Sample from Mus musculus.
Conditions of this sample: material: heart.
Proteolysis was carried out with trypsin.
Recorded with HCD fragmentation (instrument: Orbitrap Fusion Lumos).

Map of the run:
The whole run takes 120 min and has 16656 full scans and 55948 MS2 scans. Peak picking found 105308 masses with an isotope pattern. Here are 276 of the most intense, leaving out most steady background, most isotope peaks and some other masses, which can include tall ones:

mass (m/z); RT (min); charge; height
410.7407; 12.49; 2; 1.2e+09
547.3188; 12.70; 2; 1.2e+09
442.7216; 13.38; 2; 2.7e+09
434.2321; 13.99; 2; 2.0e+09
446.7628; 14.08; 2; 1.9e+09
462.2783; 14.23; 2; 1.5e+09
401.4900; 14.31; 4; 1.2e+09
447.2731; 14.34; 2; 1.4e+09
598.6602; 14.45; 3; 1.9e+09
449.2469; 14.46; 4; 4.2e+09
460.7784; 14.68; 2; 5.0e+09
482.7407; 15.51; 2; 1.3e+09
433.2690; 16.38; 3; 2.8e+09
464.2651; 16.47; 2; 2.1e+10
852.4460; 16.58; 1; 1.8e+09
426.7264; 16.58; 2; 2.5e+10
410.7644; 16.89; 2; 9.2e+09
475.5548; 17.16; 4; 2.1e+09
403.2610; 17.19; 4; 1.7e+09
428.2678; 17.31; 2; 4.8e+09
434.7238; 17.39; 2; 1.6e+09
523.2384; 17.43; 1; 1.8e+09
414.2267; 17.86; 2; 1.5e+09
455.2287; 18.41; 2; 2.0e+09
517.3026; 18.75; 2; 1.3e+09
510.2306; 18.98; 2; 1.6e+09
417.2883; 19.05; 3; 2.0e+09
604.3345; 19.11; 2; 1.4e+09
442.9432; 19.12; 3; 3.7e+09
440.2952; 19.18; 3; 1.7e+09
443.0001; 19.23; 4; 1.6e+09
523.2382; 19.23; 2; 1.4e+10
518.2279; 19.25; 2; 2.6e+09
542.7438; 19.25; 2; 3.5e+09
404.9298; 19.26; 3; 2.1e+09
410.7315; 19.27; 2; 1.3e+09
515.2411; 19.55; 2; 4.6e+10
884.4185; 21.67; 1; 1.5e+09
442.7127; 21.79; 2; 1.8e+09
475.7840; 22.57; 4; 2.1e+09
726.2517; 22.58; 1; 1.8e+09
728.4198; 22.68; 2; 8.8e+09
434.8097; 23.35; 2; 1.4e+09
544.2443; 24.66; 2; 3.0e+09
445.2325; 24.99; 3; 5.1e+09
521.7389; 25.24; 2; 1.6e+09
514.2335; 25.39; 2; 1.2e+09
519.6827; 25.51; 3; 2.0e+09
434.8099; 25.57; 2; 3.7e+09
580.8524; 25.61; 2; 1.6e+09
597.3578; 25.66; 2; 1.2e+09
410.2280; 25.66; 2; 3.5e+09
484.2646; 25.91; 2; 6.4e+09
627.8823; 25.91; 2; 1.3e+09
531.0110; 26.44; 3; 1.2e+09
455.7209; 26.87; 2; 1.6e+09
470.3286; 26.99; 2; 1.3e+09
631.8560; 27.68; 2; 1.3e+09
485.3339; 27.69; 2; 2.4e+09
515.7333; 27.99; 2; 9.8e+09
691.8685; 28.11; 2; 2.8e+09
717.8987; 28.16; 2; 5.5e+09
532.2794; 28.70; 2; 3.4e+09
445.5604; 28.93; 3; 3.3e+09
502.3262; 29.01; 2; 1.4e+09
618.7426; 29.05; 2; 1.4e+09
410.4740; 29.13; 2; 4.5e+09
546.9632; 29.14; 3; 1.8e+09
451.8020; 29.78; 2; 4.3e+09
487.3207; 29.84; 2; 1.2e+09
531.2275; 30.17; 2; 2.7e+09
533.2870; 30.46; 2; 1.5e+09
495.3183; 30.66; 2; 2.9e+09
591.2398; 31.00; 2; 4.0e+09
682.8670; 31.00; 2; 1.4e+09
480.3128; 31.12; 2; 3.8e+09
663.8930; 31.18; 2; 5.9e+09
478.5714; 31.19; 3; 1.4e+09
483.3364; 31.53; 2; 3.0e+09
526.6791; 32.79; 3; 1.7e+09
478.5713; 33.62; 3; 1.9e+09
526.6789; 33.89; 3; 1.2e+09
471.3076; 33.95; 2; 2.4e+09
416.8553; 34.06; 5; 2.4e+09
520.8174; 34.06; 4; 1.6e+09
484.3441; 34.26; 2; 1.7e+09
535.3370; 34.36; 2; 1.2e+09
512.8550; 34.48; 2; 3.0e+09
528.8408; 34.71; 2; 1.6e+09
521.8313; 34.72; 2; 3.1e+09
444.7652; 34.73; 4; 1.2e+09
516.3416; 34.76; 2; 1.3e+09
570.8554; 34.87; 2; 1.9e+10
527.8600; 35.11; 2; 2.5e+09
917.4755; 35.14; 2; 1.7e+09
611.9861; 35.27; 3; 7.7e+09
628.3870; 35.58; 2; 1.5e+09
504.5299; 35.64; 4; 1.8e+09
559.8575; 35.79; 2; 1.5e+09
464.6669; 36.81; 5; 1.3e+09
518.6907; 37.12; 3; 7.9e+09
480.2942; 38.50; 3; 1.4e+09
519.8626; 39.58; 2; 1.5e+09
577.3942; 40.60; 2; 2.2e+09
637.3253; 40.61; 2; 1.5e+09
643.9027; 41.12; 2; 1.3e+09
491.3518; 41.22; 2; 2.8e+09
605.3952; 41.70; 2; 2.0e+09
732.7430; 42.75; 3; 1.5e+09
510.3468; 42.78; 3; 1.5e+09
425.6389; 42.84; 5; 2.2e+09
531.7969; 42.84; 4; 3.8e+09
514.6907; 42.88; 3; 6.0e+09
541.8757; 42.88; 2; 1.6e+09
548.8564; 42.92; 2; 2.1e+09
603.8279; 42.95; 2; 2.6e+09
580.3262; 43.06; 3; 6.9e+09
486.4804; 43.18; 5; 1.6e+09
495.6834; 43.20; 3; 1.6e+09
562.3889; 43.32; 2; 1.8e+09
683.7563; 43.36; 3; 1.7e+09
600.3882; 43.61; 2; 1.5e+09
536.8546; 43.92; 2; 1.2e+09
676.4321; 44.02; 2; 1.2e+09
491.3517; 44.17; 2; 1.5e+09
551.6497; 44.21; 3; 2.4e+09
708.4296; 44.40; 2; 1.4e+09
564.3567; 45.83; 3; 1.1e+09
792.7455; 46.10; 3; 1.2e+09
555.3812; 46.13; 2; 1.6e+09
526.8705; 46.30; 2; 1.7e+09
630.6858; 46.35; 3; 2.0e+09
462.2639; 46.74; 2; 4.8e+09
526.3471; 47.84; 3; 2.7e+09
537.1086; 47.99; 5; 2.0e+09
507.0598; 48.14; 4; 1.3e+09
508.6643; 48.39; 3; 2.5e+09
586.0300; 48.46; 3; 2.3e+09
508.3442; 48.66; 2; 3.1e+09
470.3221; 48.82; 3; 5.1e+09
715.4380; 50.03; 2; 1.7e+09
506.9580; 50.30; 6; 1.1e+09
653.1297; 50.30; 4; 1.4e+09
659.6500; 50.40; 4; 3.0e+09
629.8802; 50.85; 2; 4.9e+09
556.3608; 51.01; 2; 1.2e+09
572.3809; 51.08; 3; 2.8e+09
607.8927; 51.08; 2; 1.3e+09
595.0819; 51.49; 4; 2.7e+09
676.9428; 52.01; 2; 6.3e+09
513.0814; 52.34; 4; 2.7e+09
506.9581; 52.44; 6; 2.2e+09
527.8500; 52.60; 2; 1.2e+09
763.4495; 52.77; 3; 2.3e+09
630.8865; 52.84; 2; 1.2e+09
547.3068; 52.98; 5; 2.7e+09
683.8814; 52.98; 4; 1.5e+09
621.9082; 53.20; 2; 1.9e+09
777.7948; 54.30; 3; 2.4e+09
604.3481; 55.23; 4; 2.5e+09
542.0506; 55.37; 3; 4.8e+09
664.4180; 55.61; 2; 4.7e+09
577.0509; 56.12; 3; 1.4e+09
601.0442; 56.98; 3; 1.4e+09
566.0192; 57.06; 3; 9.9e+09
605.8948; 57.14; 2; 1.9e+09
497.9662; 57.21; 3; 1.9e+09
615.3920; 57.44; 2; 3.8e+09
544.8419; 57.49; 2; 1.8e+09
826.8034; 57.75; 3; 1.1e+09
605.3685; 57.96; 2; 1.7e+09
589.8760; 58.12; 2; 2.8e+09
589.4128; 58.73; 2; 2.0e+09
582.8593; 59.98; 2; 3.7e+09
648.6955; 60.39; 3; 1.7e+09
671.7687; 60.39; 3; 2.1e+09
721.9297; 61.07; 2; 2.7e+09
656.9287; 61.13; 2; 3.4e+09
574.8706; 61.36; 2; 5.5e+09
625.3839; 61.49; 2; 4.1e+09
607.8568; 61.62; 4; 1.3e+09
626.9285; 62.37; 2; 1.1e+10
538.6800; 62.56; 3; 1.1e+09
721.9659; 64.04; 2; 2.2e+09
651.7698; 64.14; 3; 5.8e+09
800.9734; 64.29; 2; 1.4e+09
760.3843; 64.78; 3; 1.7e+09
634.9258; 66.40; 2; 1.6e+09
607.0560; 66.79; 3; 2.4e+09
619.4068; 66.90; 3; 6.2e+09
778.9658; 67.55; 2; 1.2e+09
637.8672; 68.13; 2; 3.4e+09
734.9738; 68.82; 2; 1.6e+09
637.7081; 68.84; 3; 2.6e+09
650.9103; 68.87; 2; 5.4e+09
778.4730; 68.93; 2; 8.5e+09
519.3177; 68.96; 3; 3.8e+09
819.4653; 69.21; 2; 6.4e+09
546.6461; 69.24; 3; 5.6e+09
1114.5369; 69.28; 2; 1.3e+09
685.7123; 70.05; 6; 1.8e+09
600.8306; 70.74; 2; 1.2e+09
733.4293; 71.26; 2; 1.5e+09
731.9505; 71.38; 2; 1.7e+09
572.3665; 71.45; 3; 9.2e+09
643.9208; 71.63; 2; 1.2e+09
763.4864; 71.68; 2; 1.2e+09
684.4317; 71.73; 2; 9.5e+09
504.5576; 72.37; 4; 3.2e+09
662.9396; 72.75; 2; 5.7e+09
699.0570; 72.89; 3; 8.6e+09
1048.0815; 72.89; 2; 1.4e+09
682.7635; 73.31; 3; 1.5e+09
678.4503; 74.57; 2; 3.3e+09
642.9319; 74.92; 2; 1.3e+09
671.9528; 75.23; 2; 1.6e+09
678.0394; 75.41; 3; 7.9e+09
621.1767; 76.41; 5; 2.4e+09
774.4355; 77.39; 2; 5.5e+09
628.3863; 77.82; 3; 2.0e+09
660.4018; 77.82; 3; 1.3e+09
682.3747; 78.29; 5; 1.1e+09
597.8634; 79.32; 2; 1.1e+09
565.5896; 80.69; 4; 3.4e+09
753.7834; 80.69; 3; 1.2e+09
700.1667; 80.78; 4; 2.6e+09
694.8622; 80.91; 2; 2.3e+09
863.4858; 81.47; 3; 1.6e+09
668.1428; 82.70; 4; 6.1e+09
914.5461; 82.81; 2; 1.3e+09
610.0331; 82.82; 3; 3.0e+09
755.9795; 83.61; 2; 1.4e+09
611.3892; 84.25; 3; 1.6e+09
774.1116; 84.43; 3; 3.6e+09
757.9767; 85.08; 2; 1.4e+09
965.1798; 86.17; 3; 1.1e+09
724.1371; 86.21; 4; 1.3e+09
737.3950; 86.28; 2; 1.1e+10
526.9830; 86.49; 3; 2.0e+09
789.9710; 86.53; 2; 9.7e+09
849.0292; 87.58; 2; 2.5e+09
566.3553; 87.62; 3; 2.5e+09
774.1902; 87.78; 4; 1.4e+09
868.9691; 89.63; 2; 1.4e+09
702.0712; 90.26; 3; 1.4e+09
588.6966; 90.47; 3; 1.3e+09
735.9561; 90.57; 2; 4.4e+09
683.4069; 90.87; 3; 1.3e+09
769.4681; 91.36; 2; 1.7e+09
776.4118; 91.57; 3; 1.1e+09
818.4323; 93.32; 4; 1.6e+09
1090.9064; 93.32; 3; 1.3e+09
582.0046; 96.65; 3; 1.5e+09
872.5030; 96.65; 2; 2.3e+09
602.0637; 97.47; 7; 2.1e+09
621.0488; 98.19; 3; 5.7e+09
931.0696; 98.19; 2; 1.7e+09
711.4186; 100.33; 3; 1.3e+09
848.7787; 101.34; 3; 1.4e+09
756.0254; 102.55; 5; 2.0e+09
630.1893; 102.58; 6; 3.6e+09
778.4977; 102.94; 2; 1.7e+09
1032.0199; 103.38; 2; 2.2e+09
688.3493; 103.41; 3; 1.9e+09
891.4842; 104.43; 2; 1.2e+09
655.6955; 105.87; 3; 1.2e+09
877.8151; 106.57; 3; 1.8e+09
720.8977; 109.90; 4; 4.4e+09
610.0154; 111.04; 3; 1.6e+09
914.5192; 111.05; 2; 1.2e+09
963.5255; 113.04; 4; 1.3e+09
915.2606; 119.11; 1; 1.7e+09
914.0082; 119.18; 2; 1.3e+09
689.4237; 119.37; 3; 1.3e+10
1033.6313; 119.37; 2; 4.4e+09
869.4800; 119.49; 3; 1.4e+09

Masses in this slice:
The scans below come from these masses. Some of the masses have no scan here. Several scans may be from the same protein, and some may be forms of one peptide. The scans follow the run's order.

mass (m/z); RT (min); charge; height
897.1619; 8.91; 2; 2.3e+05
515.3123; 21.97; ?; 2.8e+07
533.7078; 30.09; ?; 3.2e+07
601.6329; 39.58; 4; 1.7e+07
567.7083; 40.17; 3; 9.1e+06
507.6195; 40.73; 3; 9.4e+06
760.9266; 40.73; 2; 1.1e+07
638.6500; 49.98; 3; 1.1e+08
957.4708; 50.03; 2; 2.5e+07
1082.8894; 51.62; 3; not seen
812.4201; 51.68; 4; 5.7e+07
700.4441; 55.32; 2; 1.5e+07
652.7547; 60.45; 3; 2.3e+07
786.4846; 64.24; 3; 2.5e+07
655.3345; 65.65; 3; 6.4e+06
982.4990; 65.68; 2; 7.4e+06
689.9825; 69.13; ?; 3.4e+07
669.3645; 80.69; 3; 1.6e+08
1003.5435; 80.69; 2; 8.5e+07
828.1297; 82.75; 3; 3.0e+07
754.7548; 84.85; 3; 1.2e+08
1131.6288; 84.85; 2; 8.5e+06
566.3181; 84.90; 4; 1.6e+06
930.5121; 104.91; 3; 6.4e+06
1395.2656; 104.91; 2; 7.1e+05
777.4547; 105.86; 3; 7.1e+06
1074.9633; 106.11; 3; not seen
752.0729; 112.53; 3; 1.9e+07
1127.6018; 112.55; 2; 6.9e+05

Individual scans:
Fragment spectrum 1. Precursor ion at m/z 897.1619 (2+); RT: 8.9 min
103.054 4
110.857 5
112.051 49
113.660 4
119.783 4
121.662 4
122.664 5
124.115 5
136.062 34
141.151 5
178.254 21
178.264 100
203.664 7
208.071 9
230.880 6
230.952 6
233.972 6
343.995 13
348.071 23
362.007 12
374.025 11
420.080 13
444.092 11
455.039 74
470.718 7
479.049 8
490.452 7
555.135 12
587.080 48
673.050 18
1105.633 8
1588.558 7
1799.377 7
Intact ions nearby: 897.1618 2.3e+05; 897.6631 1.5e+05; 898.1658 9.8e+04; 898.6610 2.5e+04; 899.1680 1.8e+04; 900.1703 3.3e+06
Ranked matches: not identified

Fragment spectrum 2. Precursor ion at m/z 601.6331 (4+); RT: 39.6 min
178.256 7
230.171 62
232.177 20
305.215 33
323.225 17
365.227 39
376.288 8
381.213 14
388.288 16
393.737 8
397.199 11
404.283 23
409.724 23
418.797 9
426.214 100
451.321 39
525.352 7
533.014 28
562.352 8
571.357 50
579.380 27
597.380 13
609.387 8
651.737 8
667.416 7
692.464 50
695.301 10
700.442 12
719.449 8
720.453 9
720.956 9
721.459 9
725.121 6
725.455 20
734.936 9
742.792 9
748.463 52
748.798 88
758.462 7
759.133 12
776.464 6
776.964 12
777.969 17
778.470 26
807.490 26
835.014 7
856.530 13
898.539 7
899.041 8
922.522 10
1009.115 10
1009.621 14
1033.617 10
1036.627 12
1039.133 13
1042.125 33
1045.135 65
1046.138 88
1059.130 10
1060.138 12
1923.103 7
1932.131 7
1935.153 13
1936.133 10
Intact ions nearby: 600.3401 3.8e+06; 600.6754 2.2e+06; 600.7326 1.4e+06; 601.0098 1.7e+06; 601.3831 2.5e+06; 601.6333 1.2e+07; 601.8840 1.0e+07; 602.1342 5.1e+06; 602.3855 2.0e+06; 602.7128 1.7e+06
Ranked matches:
1. (+304.21)-VK(+304.21)VNK(+304.21)DDIQK(+304.21) (0.99)
From: Myosin-9 (Myh9, Q8VDD5)
Ions assigned:
- 451.321: y1 +K(+304.21)
- 579.380: y2 +Q
- 692.464: y3 +I
- 807.490: y4 +D
- 922.522: y5 +D
- 734.936: y7++ +NK(+304.21)
- 667.416: y9+++ +K(+304.21)V
- 404.283: b1 +(+304.21)-V
- 418.797: b2++ +K(+304.21)
- 525.352: b4++ +VN
- 533.014: b6+++ +K(+304.21)D
- 856.530: b7++ +D
- 571.357: b7+++
- 651.737: b9+++ +IQ
- 562.352: y2-NH3
- 376.288: a1
- 597.380: precursor-NH3++++
- 305.215: intact tag

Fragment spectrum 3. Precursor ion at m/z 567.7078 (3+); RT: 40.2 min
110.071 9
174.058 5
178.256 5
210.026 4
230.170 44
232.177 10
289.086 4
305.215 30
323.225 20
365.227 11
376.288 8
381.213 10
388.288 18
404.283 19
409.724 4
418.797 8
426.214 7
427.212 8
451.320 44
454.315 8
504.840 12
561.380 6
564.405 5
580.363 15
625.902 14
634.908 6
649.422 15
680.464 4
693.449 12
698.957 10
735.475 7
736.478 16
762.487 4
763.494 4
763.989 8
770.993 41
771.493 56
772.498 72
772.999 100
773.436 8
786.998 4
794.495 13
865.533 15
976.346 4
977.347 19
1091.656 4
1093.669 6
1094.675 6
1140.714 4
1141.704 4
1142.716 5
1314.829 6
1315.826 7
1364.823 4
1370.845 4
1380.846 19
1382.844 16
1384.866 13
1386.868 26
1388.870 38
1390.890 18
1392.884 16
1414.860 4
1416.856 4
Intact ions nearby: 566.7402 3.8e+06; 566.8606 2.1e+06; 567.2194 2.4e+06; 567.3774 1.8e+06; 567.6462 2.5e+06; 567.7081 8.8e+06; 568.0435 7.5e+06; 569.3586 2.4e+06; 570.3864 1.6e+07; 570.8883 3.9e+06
Ranked matches:
1. (+304.21)-VK(+304.21)ATLEK(+304.21) (0.99)
From: Myosin-9 (Myh9, Q8VDD5)
Ions assigned:
- 451.320: y1 +K(+304.21)
- 580.363: y2 +E
- 693.449: y3 +L
- 794.495: y4 +T
- 865.533: y5 +A
- 649.422: y6++ +K(+304.21)
- 404.283: b1 +(+304.21)-V
- 418.797: b2++ +K(+304.21)
- 454.315: b3++ +A
- 504.840: b4++ +T
- 561.380: b5++ +L
- 625.902: b6++ +E
- 376.288: a1
- 305.215: intact tag

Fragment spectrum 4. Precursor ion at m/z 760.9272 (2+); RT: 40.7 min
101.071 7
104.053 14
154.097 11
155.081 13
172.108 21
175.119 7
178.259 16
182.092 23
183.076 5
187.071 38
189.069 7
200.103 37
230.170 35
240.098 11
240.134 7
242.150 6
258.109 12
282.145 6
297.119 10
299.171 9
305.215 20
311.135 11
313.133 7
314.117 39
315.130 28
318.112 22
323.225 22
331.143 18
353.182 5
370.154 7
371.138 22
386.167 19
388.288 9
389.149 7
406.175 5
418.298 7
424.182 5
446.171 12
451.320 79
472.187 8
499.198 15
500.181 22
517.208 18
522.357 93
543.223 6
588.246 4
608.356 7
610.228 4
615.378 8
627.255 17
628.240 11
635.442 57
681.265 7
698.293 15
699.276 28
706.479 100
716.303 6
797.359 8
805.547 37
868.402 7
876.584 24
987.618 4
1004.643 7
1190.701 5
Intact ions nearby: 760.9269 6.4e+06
Ranked matches:
1. QAMGEQAVALAK(+304.21) (0.99)
From: Propionyl-CoA carboxylase alpha chain, mitochondrial (Pcca, Q91ZA3)
Ions assigned:
- 451.320: y1 +K(+304.21)
- 522.357: y2 +A
- 635.442: y3 +L
- 706.479: y4 +A
- 805.547: y5 +V
- 876.584: y6 +A
- 1004.643: y7 +Q
- 1190.701: y9 +GE
- 200.103: b2 +QA
- 331.143: b3 +M
- 517.208: b5 +GE
- 716.303: b7 +QA
- 987.618: y7-NH3
- 182.092: b2-H2O
- 183.076: b2-NH3
- 313.133: b3-H2O
- 314.117: b3-NH3
- 370.154: b4-H2O
- 371.138: b4-NH3
- 499.198: b5-H2O
- 500.181: b5-NH3
- 627.255: b6-H2O
- 628.240: b6-NH3
- 698.293: b7-H2O
- 699.276: b7-NH3
- 797.359: b8-H2O
- 868.402: b9-H2O
- 101.071: a1
- 172.108: a2
- 187.071: GE internal
- 189.069: MG internal
- 240.098: EQ-H2O internal
- 242.150: AVA internal
- 258.109: EQ internal
- 297.119: GEQ-H2O internal
- 299.171: QAV internal
- 315.130: GEQ internal
- 318.112: MGE internal
- 386.167: GEQA internal
- 389.149: AMGE internal
- 446.171: MGEQ internal
- 104.053: Imm-M
- 305.215: intact tag

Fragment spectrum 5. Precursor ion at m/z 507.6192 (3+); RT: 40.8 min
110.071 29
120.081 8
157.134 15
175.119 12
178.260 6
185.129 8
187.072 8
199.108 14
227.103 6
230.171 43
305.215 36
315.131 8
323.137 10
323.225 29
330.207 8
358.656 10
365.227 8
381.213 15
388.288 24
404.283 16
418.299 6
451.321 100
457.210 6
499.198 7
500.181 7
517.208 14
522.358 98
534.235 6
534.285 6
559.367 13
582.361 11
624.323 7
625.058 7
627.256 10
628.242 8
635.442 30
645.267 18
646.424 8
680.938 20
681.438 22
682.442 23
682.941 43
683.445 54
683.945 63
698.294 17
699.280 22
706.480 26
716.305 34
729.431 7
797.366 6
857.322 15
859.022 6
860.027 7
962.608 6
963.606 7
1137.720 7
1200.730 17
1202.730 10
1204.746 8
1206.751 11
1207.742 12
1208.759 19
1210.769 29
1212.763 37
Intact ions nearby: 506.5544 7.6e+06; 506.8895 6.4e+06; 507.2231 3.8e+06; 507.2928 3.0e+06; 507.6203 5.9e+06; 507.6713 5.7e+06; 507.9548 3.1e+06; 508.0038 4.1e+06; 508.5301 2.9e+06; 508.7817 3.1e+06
The same neutral mass as scan 4, at another charge and at about the same time. Recurring here: that scan's b5, b7, y1, y2, y3 and y4.
Ranked matches:
1. QAMGEQAVALAK(+304.21) (0.99)
From: Propionyl-CoA carboxylase alpha chain, mitochondrial (Pcca, Q91ZA3)
Ions assigned:
- 451.321: y1 +K(+304.21)
- 522.358: y2 +A
- 635.442: y3 +L
- 706.480: y4 +A
- 517.208: b5
- 645.267: b6 +Q
- 716.305: b7 +A
- 499.198: b5-H2O
- 500.181: b5-NH3
- 627.256: b6-H2O
- 628.242: b6-NH3
- 698.294: b7-H2O
- 699.280: b7-NH3
- 797.366: b8-H2O
- 315.131: GEQ internal
- 305.215: intact tag

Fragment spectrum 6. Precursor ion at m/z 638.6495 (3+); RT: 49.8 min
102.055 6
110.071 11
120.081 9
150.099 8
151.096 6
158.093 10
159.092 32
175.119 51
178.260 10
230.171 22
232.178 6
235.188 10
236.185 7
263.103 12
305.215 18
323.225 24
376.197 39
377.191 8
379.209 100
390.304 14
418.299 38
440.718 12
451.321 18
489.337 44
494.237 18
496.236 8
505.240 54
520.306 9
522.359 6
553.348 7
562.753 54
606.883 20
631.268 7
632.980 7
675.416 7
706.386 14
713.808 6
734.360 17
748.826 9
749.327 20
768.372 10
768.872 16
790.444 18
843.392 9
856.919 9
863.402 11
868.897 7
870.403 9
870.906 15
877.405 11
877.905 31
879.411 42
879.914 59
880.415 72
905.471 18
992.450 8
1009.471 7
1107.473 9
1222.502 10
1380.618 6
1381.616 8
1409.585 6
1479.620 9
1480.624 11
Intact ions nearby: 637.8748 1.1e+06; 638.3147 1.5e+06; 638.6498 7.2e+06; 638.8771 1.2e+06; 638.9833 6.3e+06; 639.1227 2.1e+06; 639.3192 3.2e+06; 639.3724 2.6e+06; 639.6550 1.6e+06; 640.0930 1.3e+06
Ranked matches:
1. (+304.21)-IAWDDEETRDGFR (0.99)
From: Propionyl-CoA carboxylase alpha chain, mitochondrial (Pcca, Q91ZA3)
Ions assigned:
- 175.119: y1 +R
- 379.209: y3 +GF
- 494.237: y4 +D
- 376.197: y6++ +TR
- 440.718: y7++ +E
- 1009.471: y8 +E
- 505.240: y8++
- 562.753: y9++ +D
- 748.826: y12++ +AWD
- 418.299: b1 +(+304.21)-I
- 489.337: b2 +A
- 675.416: b3 +W
- 790.444: b4 +D
- 905.471: b5 +D
- 768.372: b10++
- 158.093: y1-NH3
- 734.360: y6-NH3
- 863.402: y7-NH3
- 992.450: y8-NH3
- 496.236: y8-H2O++
- 1107.473: y9-NH3
- 1222.502: y10-NH3
- 1479.620: y12-NH3
- 390.304: a1
- 632.980: precursor-NH3+++
- 102.055: Imm-E
- 120.081: Imm-F
- 159.092: Imm-W
- 305.215: intact tag
- 768.872: b10++ M+1
- 1480.624: y12-NH3 M+1

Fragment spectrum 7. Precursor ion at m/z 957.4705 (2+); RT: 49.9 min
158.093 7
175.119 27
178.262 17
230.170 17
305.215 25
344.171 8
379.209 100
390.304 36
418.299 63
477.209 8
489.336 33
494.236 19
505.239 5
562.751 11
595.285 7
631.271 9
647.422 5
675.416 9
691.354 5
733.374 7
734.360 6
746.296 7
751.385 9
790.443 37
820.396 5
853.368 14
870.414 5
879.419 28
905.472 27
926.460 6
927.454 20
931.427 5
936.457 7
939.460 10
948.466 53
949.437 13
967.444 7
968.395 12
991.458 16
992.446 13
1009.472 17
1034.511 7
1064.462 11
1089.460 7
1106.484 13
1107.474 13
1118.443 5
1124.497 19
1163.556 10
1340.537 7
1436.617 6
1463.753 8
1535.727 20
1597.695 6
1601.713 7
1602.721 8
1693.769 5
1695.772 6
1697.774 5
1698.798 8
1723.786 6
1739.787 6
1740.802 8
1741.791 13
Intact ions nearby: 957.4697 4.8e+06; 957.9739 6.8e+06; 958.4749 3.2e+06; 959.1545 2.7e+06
Same neutral mass as scan 6, in a different charge state and at about the same time. The peaks in common include scan 6's b4, b5, y1, y3, y4, y8, y8++ and y9++.
Ranked matches:
1. (+304.21)-IAWDDEETRDGFR (0.99)
From: Propionyl-CoA carboxylase alpha chain, mitochondrial (Pcca, Q91ZA3)
Ions assigned:
- 175.119: y1 +R
- 379.209: y3 +GF
- 494.236: y4 +D
- 751.385: y6 +TR
- 1009.472: y8 +EE
- 505.239: y8++
- 1124.497: y9 +D
- 562.751: y9++
- 418.299: b1 +(+304.21)-I
- 489.336: b2 +A
- 675.416: b3 +W
- 790.443: b4 +D
- 905.472: b5 +D
- 1034.511: b6 +E
- 1163.556: b7 +E
- 1535.727: b10 +TRD
- 870.414: b12++ +GF
- 158.093: y1-NH3
- 477.209: y4-NH3
- 733.374: y6-H2O
- 734.360: y6-NH3
- 991.458: y8-H2O
- 992.446: y8-NH3
- 1106.484: y9-H2O
- 1107.474: y9-NH3
- 390.304: a1
- 647.422: a3
- 948.466: precursor-H2O++
- 305.215: intact tag

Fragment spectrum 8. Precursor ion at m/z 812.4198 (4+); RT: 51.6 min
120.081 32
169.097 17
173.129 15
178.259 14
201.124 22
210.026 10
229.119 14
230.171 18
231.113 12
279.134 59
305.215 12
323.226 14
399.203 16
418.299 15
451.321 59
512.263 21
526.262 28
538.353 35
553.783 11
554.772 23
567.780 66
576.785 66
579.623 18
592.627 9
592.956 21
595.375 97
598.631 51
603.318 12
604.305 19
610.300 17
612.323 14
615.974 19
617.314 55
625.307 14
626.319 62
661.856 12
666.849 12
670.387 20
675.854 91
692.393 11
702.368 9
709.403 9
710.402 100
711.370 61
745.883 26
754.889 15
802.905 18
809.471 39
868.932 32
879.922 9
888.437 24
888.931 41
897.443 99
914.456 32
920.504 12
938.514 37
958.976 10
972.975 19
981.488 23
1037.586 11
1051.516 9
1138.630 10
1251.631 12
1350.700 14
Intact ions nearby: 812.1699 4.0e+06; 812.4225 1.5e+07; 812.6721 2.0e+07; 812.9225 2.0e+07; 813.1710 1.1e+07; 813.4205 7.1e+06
Ranked matches:
1. (+304.21)-LHDEDHTVVASNNGPAFTVEVDGSK(+304.21) (0.99)
From: Propionyl-CoA carboxylase alpha chain, mitochondrial (Pcca, Q91ZA3)
Ions assigned:
- 451.321: y1 +K(+304.21)
- 538.353: y2 +S
- 595.375: y3 +G
- 710.402: y4 +D
- 809.471: y5 +V
- 938.514: y6 +E
- 1037.586: y7 +V
- 1138.630: y8 +T
- 418.299: b1 +(+304.21)-L
- 670.387: b3 +HD
- 914.456: b5 +ED
- 1051.516: b6 +H
- 526.262: b6++
- 576.785: b7++ +T
- 1251.631: b8 +V
- 626.319: b8++
- 1350.700: b9 +V
- 675.854: b9++
- 711.370: b10++ +A
- 754.889: b11++ +S
- 868.932: b13++ +NN
- 579.623: b13+++
- 897.443: b14++ +G
- 598.631: b14+++
- 981.488: b16++ +PA
- 692.393: y4-H2O
- 920.504: y6-H2O
- 567.780: b7-H2O++
- 617.314: b8-H2O++
- 666.849: b9-H2O++
- 702.368: b10-H2O++
- 745.883: b11-H2O++
- 802.905: b12-H2O++
- 888.437: b14-H2O++
- 888.931: b14-NH3++
- 972.975: b16-NH3++
- 169.097: PA internal
- 173.129: TV-CO internal
- 201.124: TV internal
- 229.119: VE internal
- 120.081: Imm-F
- 305.215: intact tag

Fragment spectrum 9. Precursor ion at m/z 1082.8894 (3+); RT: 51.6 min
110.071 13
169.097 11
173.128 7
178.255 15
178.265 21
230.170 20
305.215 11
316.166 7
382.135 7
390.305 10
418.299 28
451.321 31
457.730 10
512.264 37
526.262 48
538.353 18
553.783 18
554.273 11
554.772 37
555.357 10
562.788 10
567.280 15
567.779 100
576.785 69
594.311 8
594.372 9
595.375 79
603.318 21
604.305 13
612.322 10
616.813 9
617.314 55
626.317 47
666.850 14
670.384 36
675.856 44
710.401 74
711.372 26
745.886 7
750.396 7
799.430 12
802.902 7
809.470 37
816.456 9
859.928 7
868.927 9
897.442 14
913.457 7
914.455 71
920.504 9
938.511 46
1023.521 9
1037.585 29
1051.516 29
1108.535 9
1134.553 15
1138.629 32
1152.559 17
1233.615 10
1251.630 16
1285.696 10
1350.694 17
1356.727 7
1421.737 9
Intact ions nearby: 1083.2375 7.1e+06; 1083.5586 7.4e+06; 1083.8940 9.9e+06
Same neutral mass as scan 8, in a different charge state and at about the same time. The peaks in common include scan 8's y1, y2, y3, y4, y5, y6, y7 and y8.
Ranked matches:
1. (+304.21)-LHDEDHTVVASNNGPAFTVEVDGSK(+304.21) (0.99)
From: Propionyl-CoA carboxylase alpha chain, mitochondrial (Pcca, Q91ZA3)
Ions assigned:
- 451.321: y1 +K(+304.21)
- 538.353: y2 +S
- 595.375: y3 +G
- 710.401: y4 +D
- 809.470: y5 +V
- 938.511: y6 +E
- 1037.585: y7 +V
- 1138.629: y8 +T
- 1285.696: y9 +F
- 1356.727: y10 +A
- 418.299: b1 +(+304.21)-L
- 555.357: b2 +H
- 670.384: b3 +D
- 799.430: b4 +E
- 914.455: b5 +D
- 457.730: b5++
- 1051.516: b6 +H
- 526.262: b6++
- 1152.559: b7 +T
- 576.785: b7++
- 1251.630: b8 +V
- 626.317: b8++
- 1350.694: b9 +V
- 675.856: b9++
- 1421.737: b10 +A
- 711.372: b10++
- 868.927: b13++ +SNN
- 897.442: b14++ +G
- 920.504: y6-H2O
- 1134.553: b7-H2O
- 567.779: b7-H2O++
- 1233.615: b8-H2O
- 617.314: b8-H2O++
- 666.850: b9-H2O++
- 745.886: b11-H2O++
- 802.902: b12-H2O++
- 859.928: b13-H2O++
- 390.305: a1
- 1023.521: a6
- 169.097: PA internal
- 316.166: PAF internal
- 382.135: HDE internal
- 110.071: Imm-H
- 305.215: intact tag

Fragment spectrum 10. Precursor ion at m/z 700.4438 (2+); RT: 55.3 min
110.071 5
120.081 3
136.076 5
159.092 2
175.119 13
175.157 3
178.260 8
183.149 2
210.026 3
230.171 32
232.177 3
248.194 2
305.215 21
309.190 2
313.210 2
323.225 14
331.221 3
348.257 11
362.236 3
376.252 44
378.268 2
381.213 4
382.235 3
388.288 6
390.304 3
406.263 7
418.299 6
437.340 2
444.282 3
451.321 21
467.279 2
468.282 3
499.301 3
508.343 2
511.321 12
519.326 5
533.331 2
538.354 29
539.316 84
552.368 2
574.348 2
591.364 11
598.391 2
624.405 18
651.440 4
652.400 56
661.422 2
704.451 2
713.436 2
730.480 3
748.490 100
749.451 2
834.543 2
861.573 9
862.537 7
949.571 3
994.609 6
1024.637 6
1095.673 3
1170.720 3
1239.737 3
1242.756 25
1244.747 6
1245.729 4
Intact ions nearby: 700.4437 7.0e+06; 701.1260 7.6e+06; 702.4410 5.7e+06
Ranked matches:
1. (+304.21)-AYIPISK(+304.21) (0.99)
From: Transmembrane glycoprotein NMB (Gpnmb, Q99P91)
Ions assigned:
- 451.321: y1 +K(+304.21)
- 538.354: y2 +S
- 651.440: y3 +I
- 748.490: y4 +P
- 861.573: y5 +I
- 1024.637: y6 +Y
- 376.252: b1 +(+304.21)-A
- 539.316: b2 +Y
- 652.400: b3 +I
- 749.451: b4 +P
- 862.537: b5 +I
- 949.571: b6 +S
- 730.480: y4-H2O
- 348.257: a1
- 511.321: a2
- 624.405: a3
- 834.543: a5
- 136.076: Imm-Y
- 305.215: intact tag

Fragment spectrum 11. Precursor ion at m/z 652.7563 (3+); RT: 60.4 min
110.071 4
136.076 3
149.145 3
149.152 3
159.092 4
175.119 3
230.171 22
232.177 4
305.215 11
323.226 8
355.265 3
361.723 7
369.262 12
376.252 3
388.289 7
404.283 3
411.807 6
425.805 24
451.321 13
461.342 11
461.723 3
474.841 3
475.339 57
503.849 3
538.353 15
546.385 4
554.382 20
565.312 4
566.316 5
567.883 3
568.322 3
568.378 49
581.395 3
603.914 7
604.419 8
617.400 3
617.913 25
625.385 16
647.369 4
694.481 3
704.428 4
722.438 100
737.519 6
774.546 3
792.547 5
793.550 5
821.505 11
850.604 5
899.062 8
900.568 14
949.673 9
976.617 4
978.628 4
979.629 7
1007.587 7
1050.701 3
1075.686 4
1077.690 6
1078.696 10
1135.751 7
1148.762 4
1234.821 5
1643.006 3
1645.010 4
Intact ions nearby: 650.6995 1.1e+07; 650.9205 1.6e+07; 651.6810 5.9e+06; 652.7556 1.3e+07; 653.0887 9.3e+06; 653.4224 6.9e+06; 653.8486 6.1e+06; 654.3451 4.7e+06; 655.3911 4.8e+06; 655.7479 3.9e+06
Ranked matches:
1. (+304.21)-K(+304.21)LVWVPSSK(+304.21) (0.99)
From: Myosin-9 (Myh9, Q8VDD5)
Ions assigned:
- 451.321: y1 +K(+304.21)
- 538.353: y2 +S
- 625.385: y3 +S
- 722.438: y4 +P
- 361.723: y4++
- 821.505: y5 +V
- 1007.587: y6 +W
- 737.519: b1 +(+304.21)-K(+304.21)
- 369.262: b1++
- 850.604: b2 +L
- 425.805: b2++
- 949.673: b3 +V
- 475.339: b3++
- 1135.751: b4 +W
- 568.378: b4++
- 1234.821: b5 +V
- 617.913: b5++
- 704.428: y4-H2O
- 978.628: precursor++
- 159.092: Imm-W
- 305.215: intact tag

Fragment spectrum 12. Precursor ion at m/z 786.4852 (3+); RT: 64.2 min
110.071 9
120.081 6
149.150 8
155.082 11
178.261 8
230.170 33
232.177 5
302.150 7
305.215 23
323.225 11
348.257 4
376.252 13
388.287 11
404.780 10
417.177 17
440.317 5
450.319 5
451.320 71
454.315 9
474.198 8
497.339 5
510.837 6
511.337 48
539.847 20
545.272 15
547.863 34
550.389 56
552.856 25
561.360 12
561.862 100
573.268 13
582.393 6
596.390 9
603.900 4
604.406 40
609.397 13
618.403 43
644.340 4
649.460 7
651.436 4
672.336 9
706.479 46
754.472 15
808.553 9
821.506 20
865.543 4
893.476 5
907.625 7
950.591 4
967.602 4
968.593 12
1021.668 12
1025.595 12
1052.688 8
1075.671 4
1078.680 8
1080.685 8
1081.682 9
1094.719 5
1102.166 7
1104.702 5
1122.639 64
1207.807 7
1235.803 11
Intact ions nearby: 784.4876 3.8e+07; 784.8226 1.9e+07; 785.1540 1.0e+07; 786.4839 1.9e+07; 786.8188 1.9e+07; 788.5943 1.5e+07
Ranked matches:
1. (+304.21)-AK(+304.21)VNTIPGFDGVVK(+304.21) (0.99)
From: Propionyl-CoA carboxylase alpha chain, mitochondrial (Pcca, Q91ZA3)
Ions assigned:
- 451.320: y1 +K(+304.21)
- 550.389: y2 +V
- 649.460: y3 +V
- 706.479: y4 +G
- 821.506: y5 +D
- 1025.595: y7 +GF
- 1122.639: y8 +P
- 376.252: b1 +(+304.21)-A
- 808.553: b2 +K(+304.21)
- 404.780: b2++
- 907.625: b3 +V
- 454.315: b3++
- 1021.668: b4 +N
- 511.337: b4++
- 561.862: b5++ +T
- 1235.803: b6 +I
- 618.403: b6++
- 1104.702: b5-H2O
- 552.856: b5-H2O++
- 609.397: b6-H2O++
- 348.257: a1
- 1207.807: a6
- 155.082: PG internal
- 302.150: PGF internal
- 417.177: PGFD internal
- 474.198: PGFDG internal
- 573.268: PGFDGV internal
- 120.081: Imm-F
- 305.215: intact tag

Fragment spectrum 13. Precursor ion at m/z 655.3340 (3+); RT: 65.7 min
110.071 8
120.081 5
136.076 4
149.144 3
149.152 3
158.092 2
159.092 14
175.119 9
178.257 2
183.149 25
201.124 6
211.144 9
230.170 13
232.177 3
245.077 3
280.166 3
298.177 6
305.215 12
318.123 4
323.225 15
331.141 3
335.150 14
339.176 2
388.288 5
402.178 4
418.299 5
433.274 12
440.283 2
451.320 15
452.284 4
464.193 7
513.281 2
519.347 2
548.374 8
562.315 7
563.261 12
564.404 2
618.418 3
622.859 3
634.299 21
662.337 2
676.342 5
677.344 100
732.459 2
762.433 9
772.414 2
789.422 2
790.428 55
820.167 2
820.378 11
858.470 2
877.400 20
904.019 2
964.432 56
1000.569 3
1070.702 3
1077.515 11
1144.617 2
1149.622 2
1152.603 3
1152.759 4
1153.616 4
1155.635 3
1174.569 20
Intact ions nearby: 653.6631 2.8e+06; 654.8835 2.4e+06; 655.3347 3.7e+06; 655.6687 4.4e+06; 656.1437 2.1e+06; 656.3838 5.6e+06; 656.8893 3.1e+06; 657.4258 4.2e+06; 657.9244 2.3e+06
Ranked matches:
1. (+304.21)-QEDIPISGWAVEC(+57.02)R (0.99)
From: Propionyl-CoA carboxylase alpha chain, mitochondrial (Pcca, Q91ZA3)
Ions assigned:
- 175.119: y1 +R
- 335.150: y2 +C(+57.02)
- 464.193: y3 +E
- 563.261: y4 +V
- 634.299: y5 +A
- 820.378: y6 +W
- 877.400: y7 +G
- 964.432: y8 +S
- 1077.515: y9 +I
- 1174.569: y10 +P
- 433.274: b1 +(+304.21)-Q
- 562.315: b2 +E
- 677.344: b3 +D
- 790.428: b4 +I
- 1000.569: b6 +PI
- 1144.617: b8 +SG
- 158.092: y1-NH3
- 318.123: y2-NH3
- 402.178: y6-NH3++
- 772.414: b4-H2O
- 762.433: a4
- 183.149: IP-CO internal
- 201.124: IS internal
- 211.144: IP internal
- 245.077: ED internal
- 280.166: PIS-H2O internal
- 298.177: PIS internal
- 331.141: SGW internal
- 159.092: Imm-W
- 305.215: intact tag

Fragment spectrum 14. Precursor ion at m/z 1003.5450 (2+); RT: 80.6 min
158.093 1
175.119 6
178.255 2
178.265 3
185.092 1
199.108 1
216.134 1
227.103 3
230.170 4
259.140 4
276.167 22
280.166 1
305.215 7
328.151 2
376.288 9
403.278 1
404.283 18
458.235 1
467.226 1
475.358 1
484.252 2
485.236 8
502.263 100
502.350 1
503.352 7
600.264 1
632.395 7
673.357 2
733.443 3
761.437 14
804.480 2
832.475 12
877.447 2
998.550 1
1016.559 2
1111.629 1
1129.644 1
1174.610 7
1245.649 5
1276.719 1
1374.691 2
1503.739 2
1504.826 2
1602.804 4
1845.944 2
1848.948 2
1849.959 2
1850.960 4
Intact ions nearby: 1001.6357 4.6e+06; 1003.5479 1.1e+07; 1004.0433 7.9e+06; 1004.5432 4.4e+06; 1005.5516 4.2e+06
Ranked matches:
1. (+304.21)-VVEEAPSIFLDPETR (0.99)
From: Propionyl-CoA carboxylase alpha chain, mitochondrial (Pcca, Q91ZA3)
Ions assigned:
- 175.119: y1 +R
- 276.167: y2 +T
- 502.263: y4 +PE
- 877.447: y7 +FLD
- 1174.610: y10 +PSI
- 1245.649: y11 +A
- 1374.691: y12 +E
- 1503.739: y13 +E
- 1602.804: y14 +V
- 404.283: b1 +(+304.21)-V
- 503.352: b2 +V
- 632.395: b3 +E
- 761.437: b4 +E
- 832.475: b5 +A
- 1016.559: b7 +PS
- 1129.644: b8 +I
- 1276.719: b9 +F
- 1504.826: b11 +LD
- 158.093: y1-NH3
- 259.140: y2-NH3
- 484.252: y4-H2O
- 485.236: y4-NH3
- 600.264: y5-NH3
- 998.550: b7-H2O
- 1111.629: b8-H2O
- 376.288: a1
- 475.358: a2
- 733.443: a4
- 804.480: a5
- 185.092: PS internal
- 199.108: PE-CO internal
- 227.103: PE internal
- 328.151: PET internal
- 673.357: PSIFLD internal
- 305.215: intact tag

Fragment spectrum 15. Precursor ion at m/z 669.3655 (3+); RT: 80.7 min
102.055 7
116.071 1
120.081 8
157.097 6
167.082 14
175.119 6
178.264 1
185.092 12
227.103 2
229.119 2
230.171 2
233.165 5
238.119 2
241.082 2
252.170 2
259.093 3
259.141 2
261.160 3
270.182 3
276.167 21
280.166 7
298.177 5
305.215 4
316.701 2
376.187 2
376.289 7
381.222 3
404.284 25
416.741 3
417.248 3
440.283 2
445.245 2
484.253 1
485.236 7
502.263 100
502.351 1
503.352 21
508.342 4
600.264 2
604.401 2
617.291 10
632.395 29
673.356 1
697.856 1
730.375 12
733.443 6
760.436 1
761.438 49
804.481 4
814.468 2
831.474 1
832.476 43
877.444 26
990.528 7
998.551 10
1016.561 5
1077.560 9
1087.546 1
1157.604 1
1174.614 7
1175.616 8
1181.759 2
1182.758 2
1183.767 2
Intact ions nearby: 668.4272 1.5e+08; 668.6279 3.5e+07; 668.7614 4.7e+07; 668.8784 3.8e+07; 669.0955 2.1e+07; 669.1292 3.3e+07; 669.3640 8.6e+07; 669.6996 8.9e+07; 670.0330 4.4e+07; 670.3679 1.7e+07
Same neutral mass as scan 14, at another charge and at about the same time. The peaks in common include scan 14's b4, b5, b7, y1, y2, y4, y7 and y10.
Ranked matches:
1. (+304.21)-VVEEAPSIFLDPETR (0.99)
From: Propionyl-CoA carboxylase alpha chain, mitochondrial (Pcca, Q91ZA3)
Ions assigned:
- 175.119: y1 +R
- 276.167: y2 +T
- 502.263: y4 +PE
- 617.291: y5 +D
- 730.375: y6 +L
- 877.444: y7 +F
- 990.528: y8 +I
- 1077.560: y9 +S
- 1174.614: y10 +P
- 404.284: b1 +(+304.21)-V
- 503.352: b2 +V
- 632.395: b3 +E
- 761.438: b4 +E
- 832.476: b5 +A
- 1016.561: b7 +PS
- 259.141: y2-NH3
- 484.253: y4-H2O
- 485.236: y4-NH3
- 600.264: y5-NH3
- 814.468: b5-H2O
- 998.551: b7-H2O
- 376.289: a1
- 604.401: a3
- 733.443: a4
- 804.481: a5
- 157.097: PS-CO internal
- 167.082: PS-H2O internal
- 185.092: PS internal
- 227.103: PE internal
- 229.119: VE internal
- 233.165: IF-CO internal
- 241.082: EE-H2O internal
- 259.093: EE internal
- 261.160: IF internal
- 280.166: PSI-H2O internal
- 298.177: PSI internal
- 376.187: FLD internal
- 445.245: PSIF internal
- 673.356: PSIFLD internal
- 102.055: Imm-E
- 120.081: Imm-F
- 305.215: intact tag
- 1175.616: y10 M+1

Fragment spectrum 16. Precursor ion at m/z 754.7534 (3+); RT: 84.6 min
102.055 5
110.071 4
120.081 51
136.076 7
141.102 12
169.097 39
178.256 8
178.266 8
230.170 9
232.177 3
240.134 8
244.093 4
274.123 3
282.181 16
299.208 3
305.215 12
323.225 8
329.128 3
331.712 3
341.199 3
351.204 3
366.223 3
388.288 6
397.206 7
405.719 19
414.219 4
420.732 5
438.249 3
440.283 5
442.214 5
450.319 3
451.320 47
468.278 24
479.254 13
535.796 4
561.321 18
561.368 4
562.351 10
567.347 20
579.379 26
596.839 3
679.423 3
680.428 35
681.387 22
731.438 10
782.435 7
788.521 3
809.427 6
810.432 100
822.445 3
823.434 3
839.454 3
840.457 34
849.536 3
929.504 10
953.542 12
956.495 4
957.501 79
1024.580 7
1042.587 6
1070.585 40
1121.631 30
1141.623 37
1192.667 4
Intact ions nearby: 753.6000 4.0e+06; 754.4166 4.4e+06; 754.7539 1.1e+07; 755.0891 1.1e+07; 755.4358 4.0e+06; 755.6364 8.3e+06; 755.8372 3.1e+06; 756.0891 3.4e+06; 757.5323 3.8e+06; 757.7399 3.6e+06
Ranked matches:
1. (+304.21)-YVNEFLAPALC(+57.02)TQK(+304.21) (0.99)
From: phosphopyruvate hydratase (Eno1, B0QZL1)
Ions assigned:
- 451.320: y1 +K(+304.21)
- 579.379: y2 +Q
- 680.428: y3 +T
- 840.457: y4 +C(+57.02)
- 420.732: y4++
- 953.542: y5 +L
- 1024.580: y6 +A
- 1121.631: y7 +P
- 561.321: y7++
- 1192.667: y8 +A
- 596.839: y8++
- 468.278: b1 +(+304.21)-Y
- 567.347: b2 +V
- 681.387: b3 +N
- 810.432: b4 +E
- 957.501: b5 +F
- 1070.585: b6 +L
- 1141.623: b7 +A
- 561.368: y2-H2O
- 562.351: y2-NH3
- 331.712: y3-H2O++
- 822.445: y4-H2O
- 823.434: y4-NH3
- 782.435: y11-H2O++
- 839.454: y12-H2O++
- 440.283: a1
- 929.504: a5
- 1042.587: a6
- 141.102: AP-CO internal
- 169.097: AP internal
- 240.134: APA internal
- 244.093: NE internal
- 274.123: LC(+57.02) internal
- 282.181: LAP internal
- 442.214: PALC(+57.02) internal
- 102.055: Imm-E
- 120.081: Imm-F
- 136.076: Imm-Y
- 305.215: intact tag

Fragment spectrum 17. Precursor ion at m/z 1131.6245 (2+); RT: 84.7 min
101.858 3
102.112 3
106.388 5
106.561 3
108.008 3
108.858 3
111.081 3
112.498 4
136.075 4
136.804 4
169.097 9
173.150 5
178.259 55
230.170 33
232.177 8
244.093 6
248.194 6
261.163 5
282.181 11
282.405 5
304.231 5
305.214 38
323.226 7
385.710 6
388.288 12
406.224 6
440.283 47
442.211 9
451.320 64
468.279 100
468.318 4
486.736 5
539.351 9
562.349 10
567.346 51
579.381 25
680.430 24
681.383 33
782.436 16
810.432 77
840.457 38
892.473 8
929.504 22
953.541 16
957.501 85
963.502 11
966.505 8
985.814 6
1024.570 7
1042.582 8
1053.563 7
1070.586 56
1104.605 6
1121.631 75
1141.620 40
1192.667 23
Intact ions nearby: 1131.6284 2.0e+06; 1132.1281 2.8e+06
The same neutral mass as scan 16, at another charge and at about the same time. The peaks in common include scan 16's y1, y2, y3, y4, y5, y6, y7 and y8.
Ranked matches:
1. (+304.21)-YVNEFLAPALC(+57.02)TQK(+304.21) (0.99)
From: phosphopyruvate hydratase (Eno1, B0QZL1)
Ions assigned:
- 451.320: y1 +K(+304.21)
- 579.381: y2 +Q
- 680.430: y3 +T
- 840.457: y4 +C(+57.02)
- 953.541: y5 +L
- 1024.570: y6 +A
- 1121.631: y7 +P
- 1192.667: y8 +A
- 468.279: b1 +(+304.21)-Y
- 567.346: b2 +V
- 681.383: b3 +N
- 810.432: b4 +E
- 957.501: b5 +F
- 1070.586: b6 +L
- 1141.620: b7 +A
- 562.349: y2-NH3
- 1104.605: y7-NH3
- 782.436: y11-H2O++
- 1053.563: b6-NH3
- 440.283: a1
- 539.351: a2
- 929.504: a5
- 1042.582: a6
- 169.097: AP internal
- 244.093: NE internal
- 282.181: LAP internal
- 442.211: PALC(+57.02) internal
- 136.075: Imm-Y
- 305.214: intact tag

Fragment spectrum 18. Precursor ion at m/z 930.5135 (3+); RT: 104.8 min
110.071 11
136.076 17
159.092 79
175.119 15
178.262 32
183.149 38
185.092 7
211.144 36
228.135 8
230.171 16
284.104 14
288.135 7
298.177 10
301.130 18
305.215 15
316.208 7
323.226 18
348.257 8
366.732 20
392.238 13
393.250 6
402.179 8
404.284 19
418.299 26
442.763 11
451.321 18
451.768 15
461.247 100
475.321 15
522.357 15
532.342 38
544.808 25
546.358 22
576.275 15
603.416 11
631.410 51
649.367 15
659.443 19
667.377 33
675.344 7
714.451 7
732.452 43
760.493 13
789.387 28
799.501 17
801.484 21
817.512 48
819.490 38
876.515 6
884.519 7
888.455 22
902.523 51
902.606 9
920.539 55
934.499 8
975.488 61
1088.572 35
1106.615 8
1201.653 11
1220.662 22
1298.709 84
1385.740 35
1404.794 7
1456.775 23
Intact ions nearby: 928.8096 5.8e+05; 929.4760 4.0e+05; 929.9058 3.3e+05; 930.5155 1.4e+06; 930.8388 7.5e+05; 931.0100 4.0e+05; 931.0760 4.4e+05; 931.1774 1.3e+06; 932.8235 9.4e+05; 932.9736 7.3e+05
Ranked matches:
1. (+304.21)-LNVTSTWNLASPLLSVNVDGTQR (0.99)
From: Propionyl-CoA carboxylase alpha chain, mitochondrial (Pcca, Q91ZA3)
Ions assigned:
- 175.119: y1 +R
- 461.247: y4 +GTQ
- 576.275: y5 +D
- 675.344: y6 +V
- 789.387: y7 +N
- 888.455: y8 +V
- 975.488: y9 +S
- 1088.572: y10 +L
- 1201.653: y11 +L
- 1298.709: y12 +P
- 1385.740: y13 +S
- 1456.775: y14 +A
- 418.299: b1 +(+304.21)-L
- 532.342: b2 +N
- 631.410: b3 +V
- 732.452: b4 +T
- 819.490: b5 +S
- 920.539: b6 +T
- 1106.615: b7 +W
- 1220.662: b8 +N
- 1404.794: b10 +LA
- 714.451: b4-H2O
- 801.484: b5-H2O
- 902.523: b6-H2O
- 603.416: a3
- 183.149: PL-CO internal
- 185.092: SP internal
- 211.144: PL internal
- 228.135: NL internal
- 288.135: TW internal
- 298.177: SPL internal
- 301.130: WN internal
- 402.179: TWN internal
- 159.092: Imm-W
- 305.215: intact tag

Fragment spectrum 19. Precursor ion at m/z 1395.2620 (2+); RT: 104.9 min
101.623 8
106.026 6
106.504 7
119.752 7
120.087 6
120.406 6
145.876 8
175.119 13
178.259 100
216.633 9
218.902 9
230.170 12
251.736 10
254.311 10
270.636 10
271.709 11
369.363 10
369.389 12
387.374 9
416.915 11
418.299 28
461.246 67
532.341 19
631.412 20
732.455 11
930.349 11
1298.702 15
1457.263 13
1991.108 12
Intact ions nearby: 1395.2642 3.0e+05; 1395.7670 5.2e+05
The same neutral mass as scan 18, in a different charge state and at about the same time. Recurring here: scan 18's b1, b2, b3, b4, y1, y4 and y12.
Ranked matches:
1. (+304.21)-LNVTSTWNLASPLLSVNVDGTQR (0.90)
From: Propionyl-CoA carboxylase alpha chain, mitochondrial (Pcca, Q91ZA3)
Ions assigned:
- 175.119: y1 +R
- 461.246: y4 +GTQ
- 1298.702: y12
- 418.299: b1 +(+304.21)-L
- 532.341: b2 +N
- 631.412: b3 +V
- 732.455: b4 +T

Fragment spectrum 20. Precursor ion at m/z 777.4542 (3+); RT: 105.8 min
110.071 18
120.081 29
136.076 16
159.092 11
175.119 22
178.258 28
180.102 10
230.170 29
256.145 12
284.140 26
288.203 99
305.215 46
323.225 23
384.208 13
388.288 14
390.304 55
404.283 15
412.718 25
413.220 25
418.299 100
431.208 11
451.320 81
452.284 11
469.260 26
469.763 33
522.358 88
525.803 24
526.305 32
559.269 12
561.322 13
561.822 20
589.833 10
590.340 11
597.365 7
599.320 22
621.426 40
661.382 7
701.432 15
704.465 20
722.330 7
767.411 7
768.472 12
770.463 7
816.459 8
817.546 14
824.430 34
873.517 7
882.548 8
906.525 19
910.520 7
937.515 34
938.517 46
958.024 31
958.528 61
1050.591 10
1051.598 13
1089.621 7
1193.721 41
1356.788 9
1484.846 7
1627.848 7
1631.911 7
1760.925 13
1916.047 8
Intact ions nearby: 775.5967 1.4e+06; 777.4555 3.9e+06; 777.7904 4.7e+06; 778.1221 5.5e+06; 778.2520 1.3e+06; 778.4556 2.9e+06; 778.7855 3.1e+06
Ranked matches:
1. (+304.21)-FM(+15.99)PAGLIAGASLLM(+15.99)VAK(+304.21) (0.99)
From: Transmembrane protein 14C (Tmem14c, Q9CQN6)
Ions assigned:
- 451.320: y1 +K(+304.21)
- 522.358: y2 +A
- 621.426: y3 +V
- 452.284: b1 +(+304.21)-F
- 599.320: b2 +M(+15.99)
- 767.411: b4 +PA
- 824.430: b5 +G
- 937.515: b6 +L
- 1050.591: b7 +I
- 704.465: y4-CH4SO
- 817.546: y5-CH4SO
- 873.517: b6-CH4SO
- 120.081: Imm-F
- 305.215: intact tag
- 1051.598: b7 M+1

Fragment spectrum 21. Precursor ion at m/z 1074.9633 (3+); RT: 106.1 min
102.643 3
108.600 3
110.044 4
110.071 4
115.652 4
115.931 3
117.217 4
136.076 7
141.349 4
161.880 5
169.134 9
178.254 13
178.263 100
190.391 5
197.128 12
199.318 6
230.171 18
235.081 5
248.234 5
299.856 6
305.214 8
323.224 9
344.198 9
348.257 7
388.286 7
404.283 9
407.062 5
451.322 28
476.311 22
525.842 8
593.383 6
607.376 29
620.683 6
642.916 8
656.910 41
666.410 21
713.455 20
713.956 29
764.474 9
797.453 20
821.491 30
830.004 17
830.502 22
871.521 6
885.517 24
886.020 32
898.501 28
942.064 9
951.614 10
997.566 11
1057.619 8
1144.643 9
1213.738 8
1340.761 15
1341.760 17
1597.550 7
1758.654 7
Ranked matches:
1. (+304.21)-VK(+304.21)DVYVITDQIPVFVTMSQK(+304.21) (0.99)
From: Transmembrane glycoprotein NMB (Gpnmb, Q99P91)
Ions assigned:
- 451.322: y1 +K(+304.21)
- 666.410: y3 +SQ
- 797.453: y4 +M
- 898.501: y5 +T
- 997.566: y6 +V
- 1144.643: y7 +F
- 1340.761: y9 +PV
- 404.283: b1 +(+304.21)-V
- 951.614: b3 +K(+304.21)D
- 476.311: b3++
- 525.842: b4++ +V
- 1213.738: b5 +Y
- 607.376: b5++
- 656.910: b6++ +V
- 713.455: b7++ +I
- 821.491: b9++ +TD
- 885.517: b10++ +Q
- 942.064: b11++ +I
- 169.134: PV-CO internal
- 197.128: PV internal
- 344.198: PVF internal
- 136.076: Imm-Y
- 305.214: intact tag
- 713.956: b7++ M+1
- 886.020: b10++ M+1
- 1341.760: y9 M+1

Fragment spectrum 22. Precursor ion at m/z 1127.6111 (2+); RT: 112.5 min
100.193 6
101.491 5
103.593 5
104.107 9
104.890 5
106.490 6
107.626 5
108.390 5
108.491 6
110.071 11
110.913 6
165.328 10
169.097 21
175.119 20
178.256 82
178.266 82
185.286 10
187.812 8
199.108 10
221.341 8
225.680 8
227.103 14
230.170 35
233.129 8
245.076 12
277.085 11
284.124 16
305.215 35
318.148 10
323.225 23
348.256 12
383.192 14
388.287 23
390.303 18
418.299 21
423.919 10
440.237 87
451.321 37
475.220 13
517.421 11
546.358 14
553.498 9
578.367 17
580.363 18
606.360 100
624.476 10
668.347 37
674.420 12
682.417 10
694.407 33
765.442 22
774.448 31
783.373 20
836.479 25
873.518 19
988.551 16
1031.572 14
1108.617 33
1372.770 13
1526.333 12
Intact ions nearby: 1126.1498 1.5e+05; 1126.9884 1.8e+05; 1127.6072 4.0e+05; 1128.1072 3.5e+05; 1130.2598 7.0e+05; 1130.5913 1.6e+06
Ranked matches:
1. (+304.21)-LQQELDDLLVDLDHQR (0.99)
From: Myosin-9 (Myh9, Q8VDD5)
Ions assigned:
- 175.119: y1 +R
- 440.237: y3 +HQ
- 668.347: y5 +LD
- 783.373: y6 +D
- 1108.617: y9 +LLV
- 418.299: b1 +(+304.21)-L
- 546.358: b2 +Q
- 674.420: b3 +Q
- 1031.572: b6 +ELD
- 1372.770: b9 +DLL
- 390.303: a1
- 110.071: Imm-H
- 305.215: intact tag

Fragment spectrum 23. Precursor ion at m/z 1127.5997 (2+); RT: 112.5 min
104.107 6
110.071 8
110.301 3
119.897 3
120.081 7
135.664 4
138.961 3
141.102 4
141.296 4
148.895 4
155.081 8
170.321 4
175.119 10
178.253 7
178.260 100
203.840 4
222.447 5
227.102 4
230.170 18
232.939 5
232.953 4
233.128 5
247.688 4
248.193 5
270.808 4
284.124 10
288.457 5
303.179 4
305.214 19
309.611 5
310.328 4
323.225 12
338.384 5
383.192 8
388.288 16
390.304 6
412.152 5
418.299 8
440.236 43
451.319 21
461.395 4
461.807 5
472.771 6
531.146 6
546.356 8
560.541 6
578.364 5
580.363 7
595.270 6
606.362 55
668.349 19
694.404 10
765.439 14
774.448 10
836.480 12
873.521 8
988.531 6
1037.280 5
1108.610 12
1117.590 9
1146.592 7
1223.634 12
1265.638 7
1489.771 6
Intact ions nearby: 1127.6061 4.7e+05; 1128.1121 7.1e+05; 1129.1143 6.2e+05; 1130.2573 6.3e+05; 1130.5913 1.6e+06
Same precursor as scan 22 and at about the same time. The peaks in common include scan 22's b1, b2, y1, y3, y5 and y9.
Ranked matches:
1. (+304.21)-LQQELDDLLVDLDHQR (0.90)
From: Myosin-9 (Myh9, Q8VDD5)
Ions assigned:
- 175.119: y1 +R
- 303.179: y2 +Q
- 440.236: y3 +H
- 668.349: y5 +LD
- 1108.610: y9
- 1223.634: y10 +D
- 418.299: b1 +(+304.21)-L
- 546.356: b2 +Q
- 1146.592: b7
- 390.304: a1
- 110.071: Imm-H
- 305.214: intact tag

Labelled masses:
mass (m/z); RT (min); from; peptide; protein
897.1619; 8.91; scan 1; not assigned; -
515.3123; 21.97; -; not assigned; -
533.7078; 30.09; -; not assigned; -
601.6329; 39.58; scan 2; (+304.21)-VK(+304.21)VNK(+304.21)DDIQK(+304.21); Myh9
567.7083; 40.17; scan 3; (+304.21)-VK(+304.21)ATLEK(+304.21); Myh9
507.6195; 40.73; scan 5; QAMGEQAVALAK(+304.21); Pcca
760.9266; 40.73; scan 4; QAMGEQAVALAK(+304.21); Pcca
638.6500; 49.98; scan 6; (+304.21)-IAWDDEETRDGFR; Pcca
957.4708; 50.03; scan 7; (+304.21)-IAWDDEETRDGFR; Pcca
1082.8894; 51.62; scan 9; (+304.21)-LHDEDHTVVASNNGPAFTVEVDGSK(+304.21); Pcca
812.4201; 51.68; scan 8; (+304.21)-LHDEDHTVVASNNGPAFTVEVDGSK(+304.21); Pcca
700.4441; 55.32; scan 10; (+304.21)-AYIPISK(+304.21); Gpnmb
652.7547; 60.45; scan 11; (+304.21)-K(+304.21)LVWVPSSK(+304.21); Myh9
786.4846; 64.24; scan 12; (+304.21)-AK(+304.21)VNTIPGFDGVVK(+304.21); Pcca
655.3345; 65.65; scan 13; (+304.21)-QEDIPISGWAVEC(+57.02)R; Pcca
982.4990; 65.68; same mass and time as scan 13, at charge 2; (+304.21)-QEDIPISGWAVEC(+57.02)R; Pcca
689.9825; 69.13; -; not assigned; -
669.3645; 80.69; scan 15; (+304.21)-VVEEAPSIFLDPETR; Pcca
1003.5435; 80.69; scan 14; (+304.21)-VVEEAPSIFLDPETR; Pcca
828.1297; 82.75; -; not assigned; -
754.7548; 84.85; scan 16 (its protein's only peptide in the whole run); (+304.21)-YVNEFLAPALC(+57.02)TQK(+304.21); Eno1 (rests on one peptide)
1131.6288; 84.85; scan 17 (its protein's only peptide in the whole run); (+304.21)-YVNEFLAPALC(+57.02)TQK(+304.21); Eno1 (rests on one peptide)
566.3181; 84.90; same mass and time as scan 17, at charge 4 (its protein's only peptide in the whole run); (+304.21)-YVNEFLAPALC(+57.02)TQK(+304.21); Eno1 (rests on one peptide)
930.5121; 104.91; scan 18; (+304.21)-LNVTSTWNLASPLLSVNVDGTQR; Pcca
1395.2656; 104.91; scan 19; (+304.21)-LNVTSTWNLASPLLSVNVDGTQR; Pcca
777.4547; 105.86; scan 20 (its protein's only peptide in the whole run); (+304.21)-FM(+15.99)PAGLIAGASLLM(+15.99)VAK(+304.21); Tmem14c (rests on one peptide)
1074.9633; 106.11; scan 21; (+304.21)-VK(+304.21)DVYVITDQIPVFVTMSQK(+304.21); Gpnmb
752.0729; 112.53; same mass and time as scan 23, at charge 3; (+304.21)-LQQELDDLLVDLDHQR; Myh9
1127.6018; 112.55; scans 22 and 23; (+304.21)-LQQELDDLLVDLDHQR; Myh9

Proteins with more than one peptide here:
- Scans 2, 3, 11, 22 and 23: 4 peptides of Myosin-9 (Myh9, Q8VDD5). These scans cover residues 30-38, 65-74, 1211-1217 and 1418-1433 of its 1960 residues.
- Scans 4, 5, 6, 7, 8, 9, 12, 13, 14, 15, 18 and 19: 7 peptides of Propionyl-CoA carboxylase alpha chain, mitochondrial (Pcca, Q91ZA3). These scans cover residues 183-196, 227-239, 295-321, 382-395 and 561-608 of its 724 residues.
- Scans 10 and 21: 2 peptides of Transmembrane glycoprotein NMB (Gpnmb, Q99P91). These scans cover residues 219-245 of its 574 residues.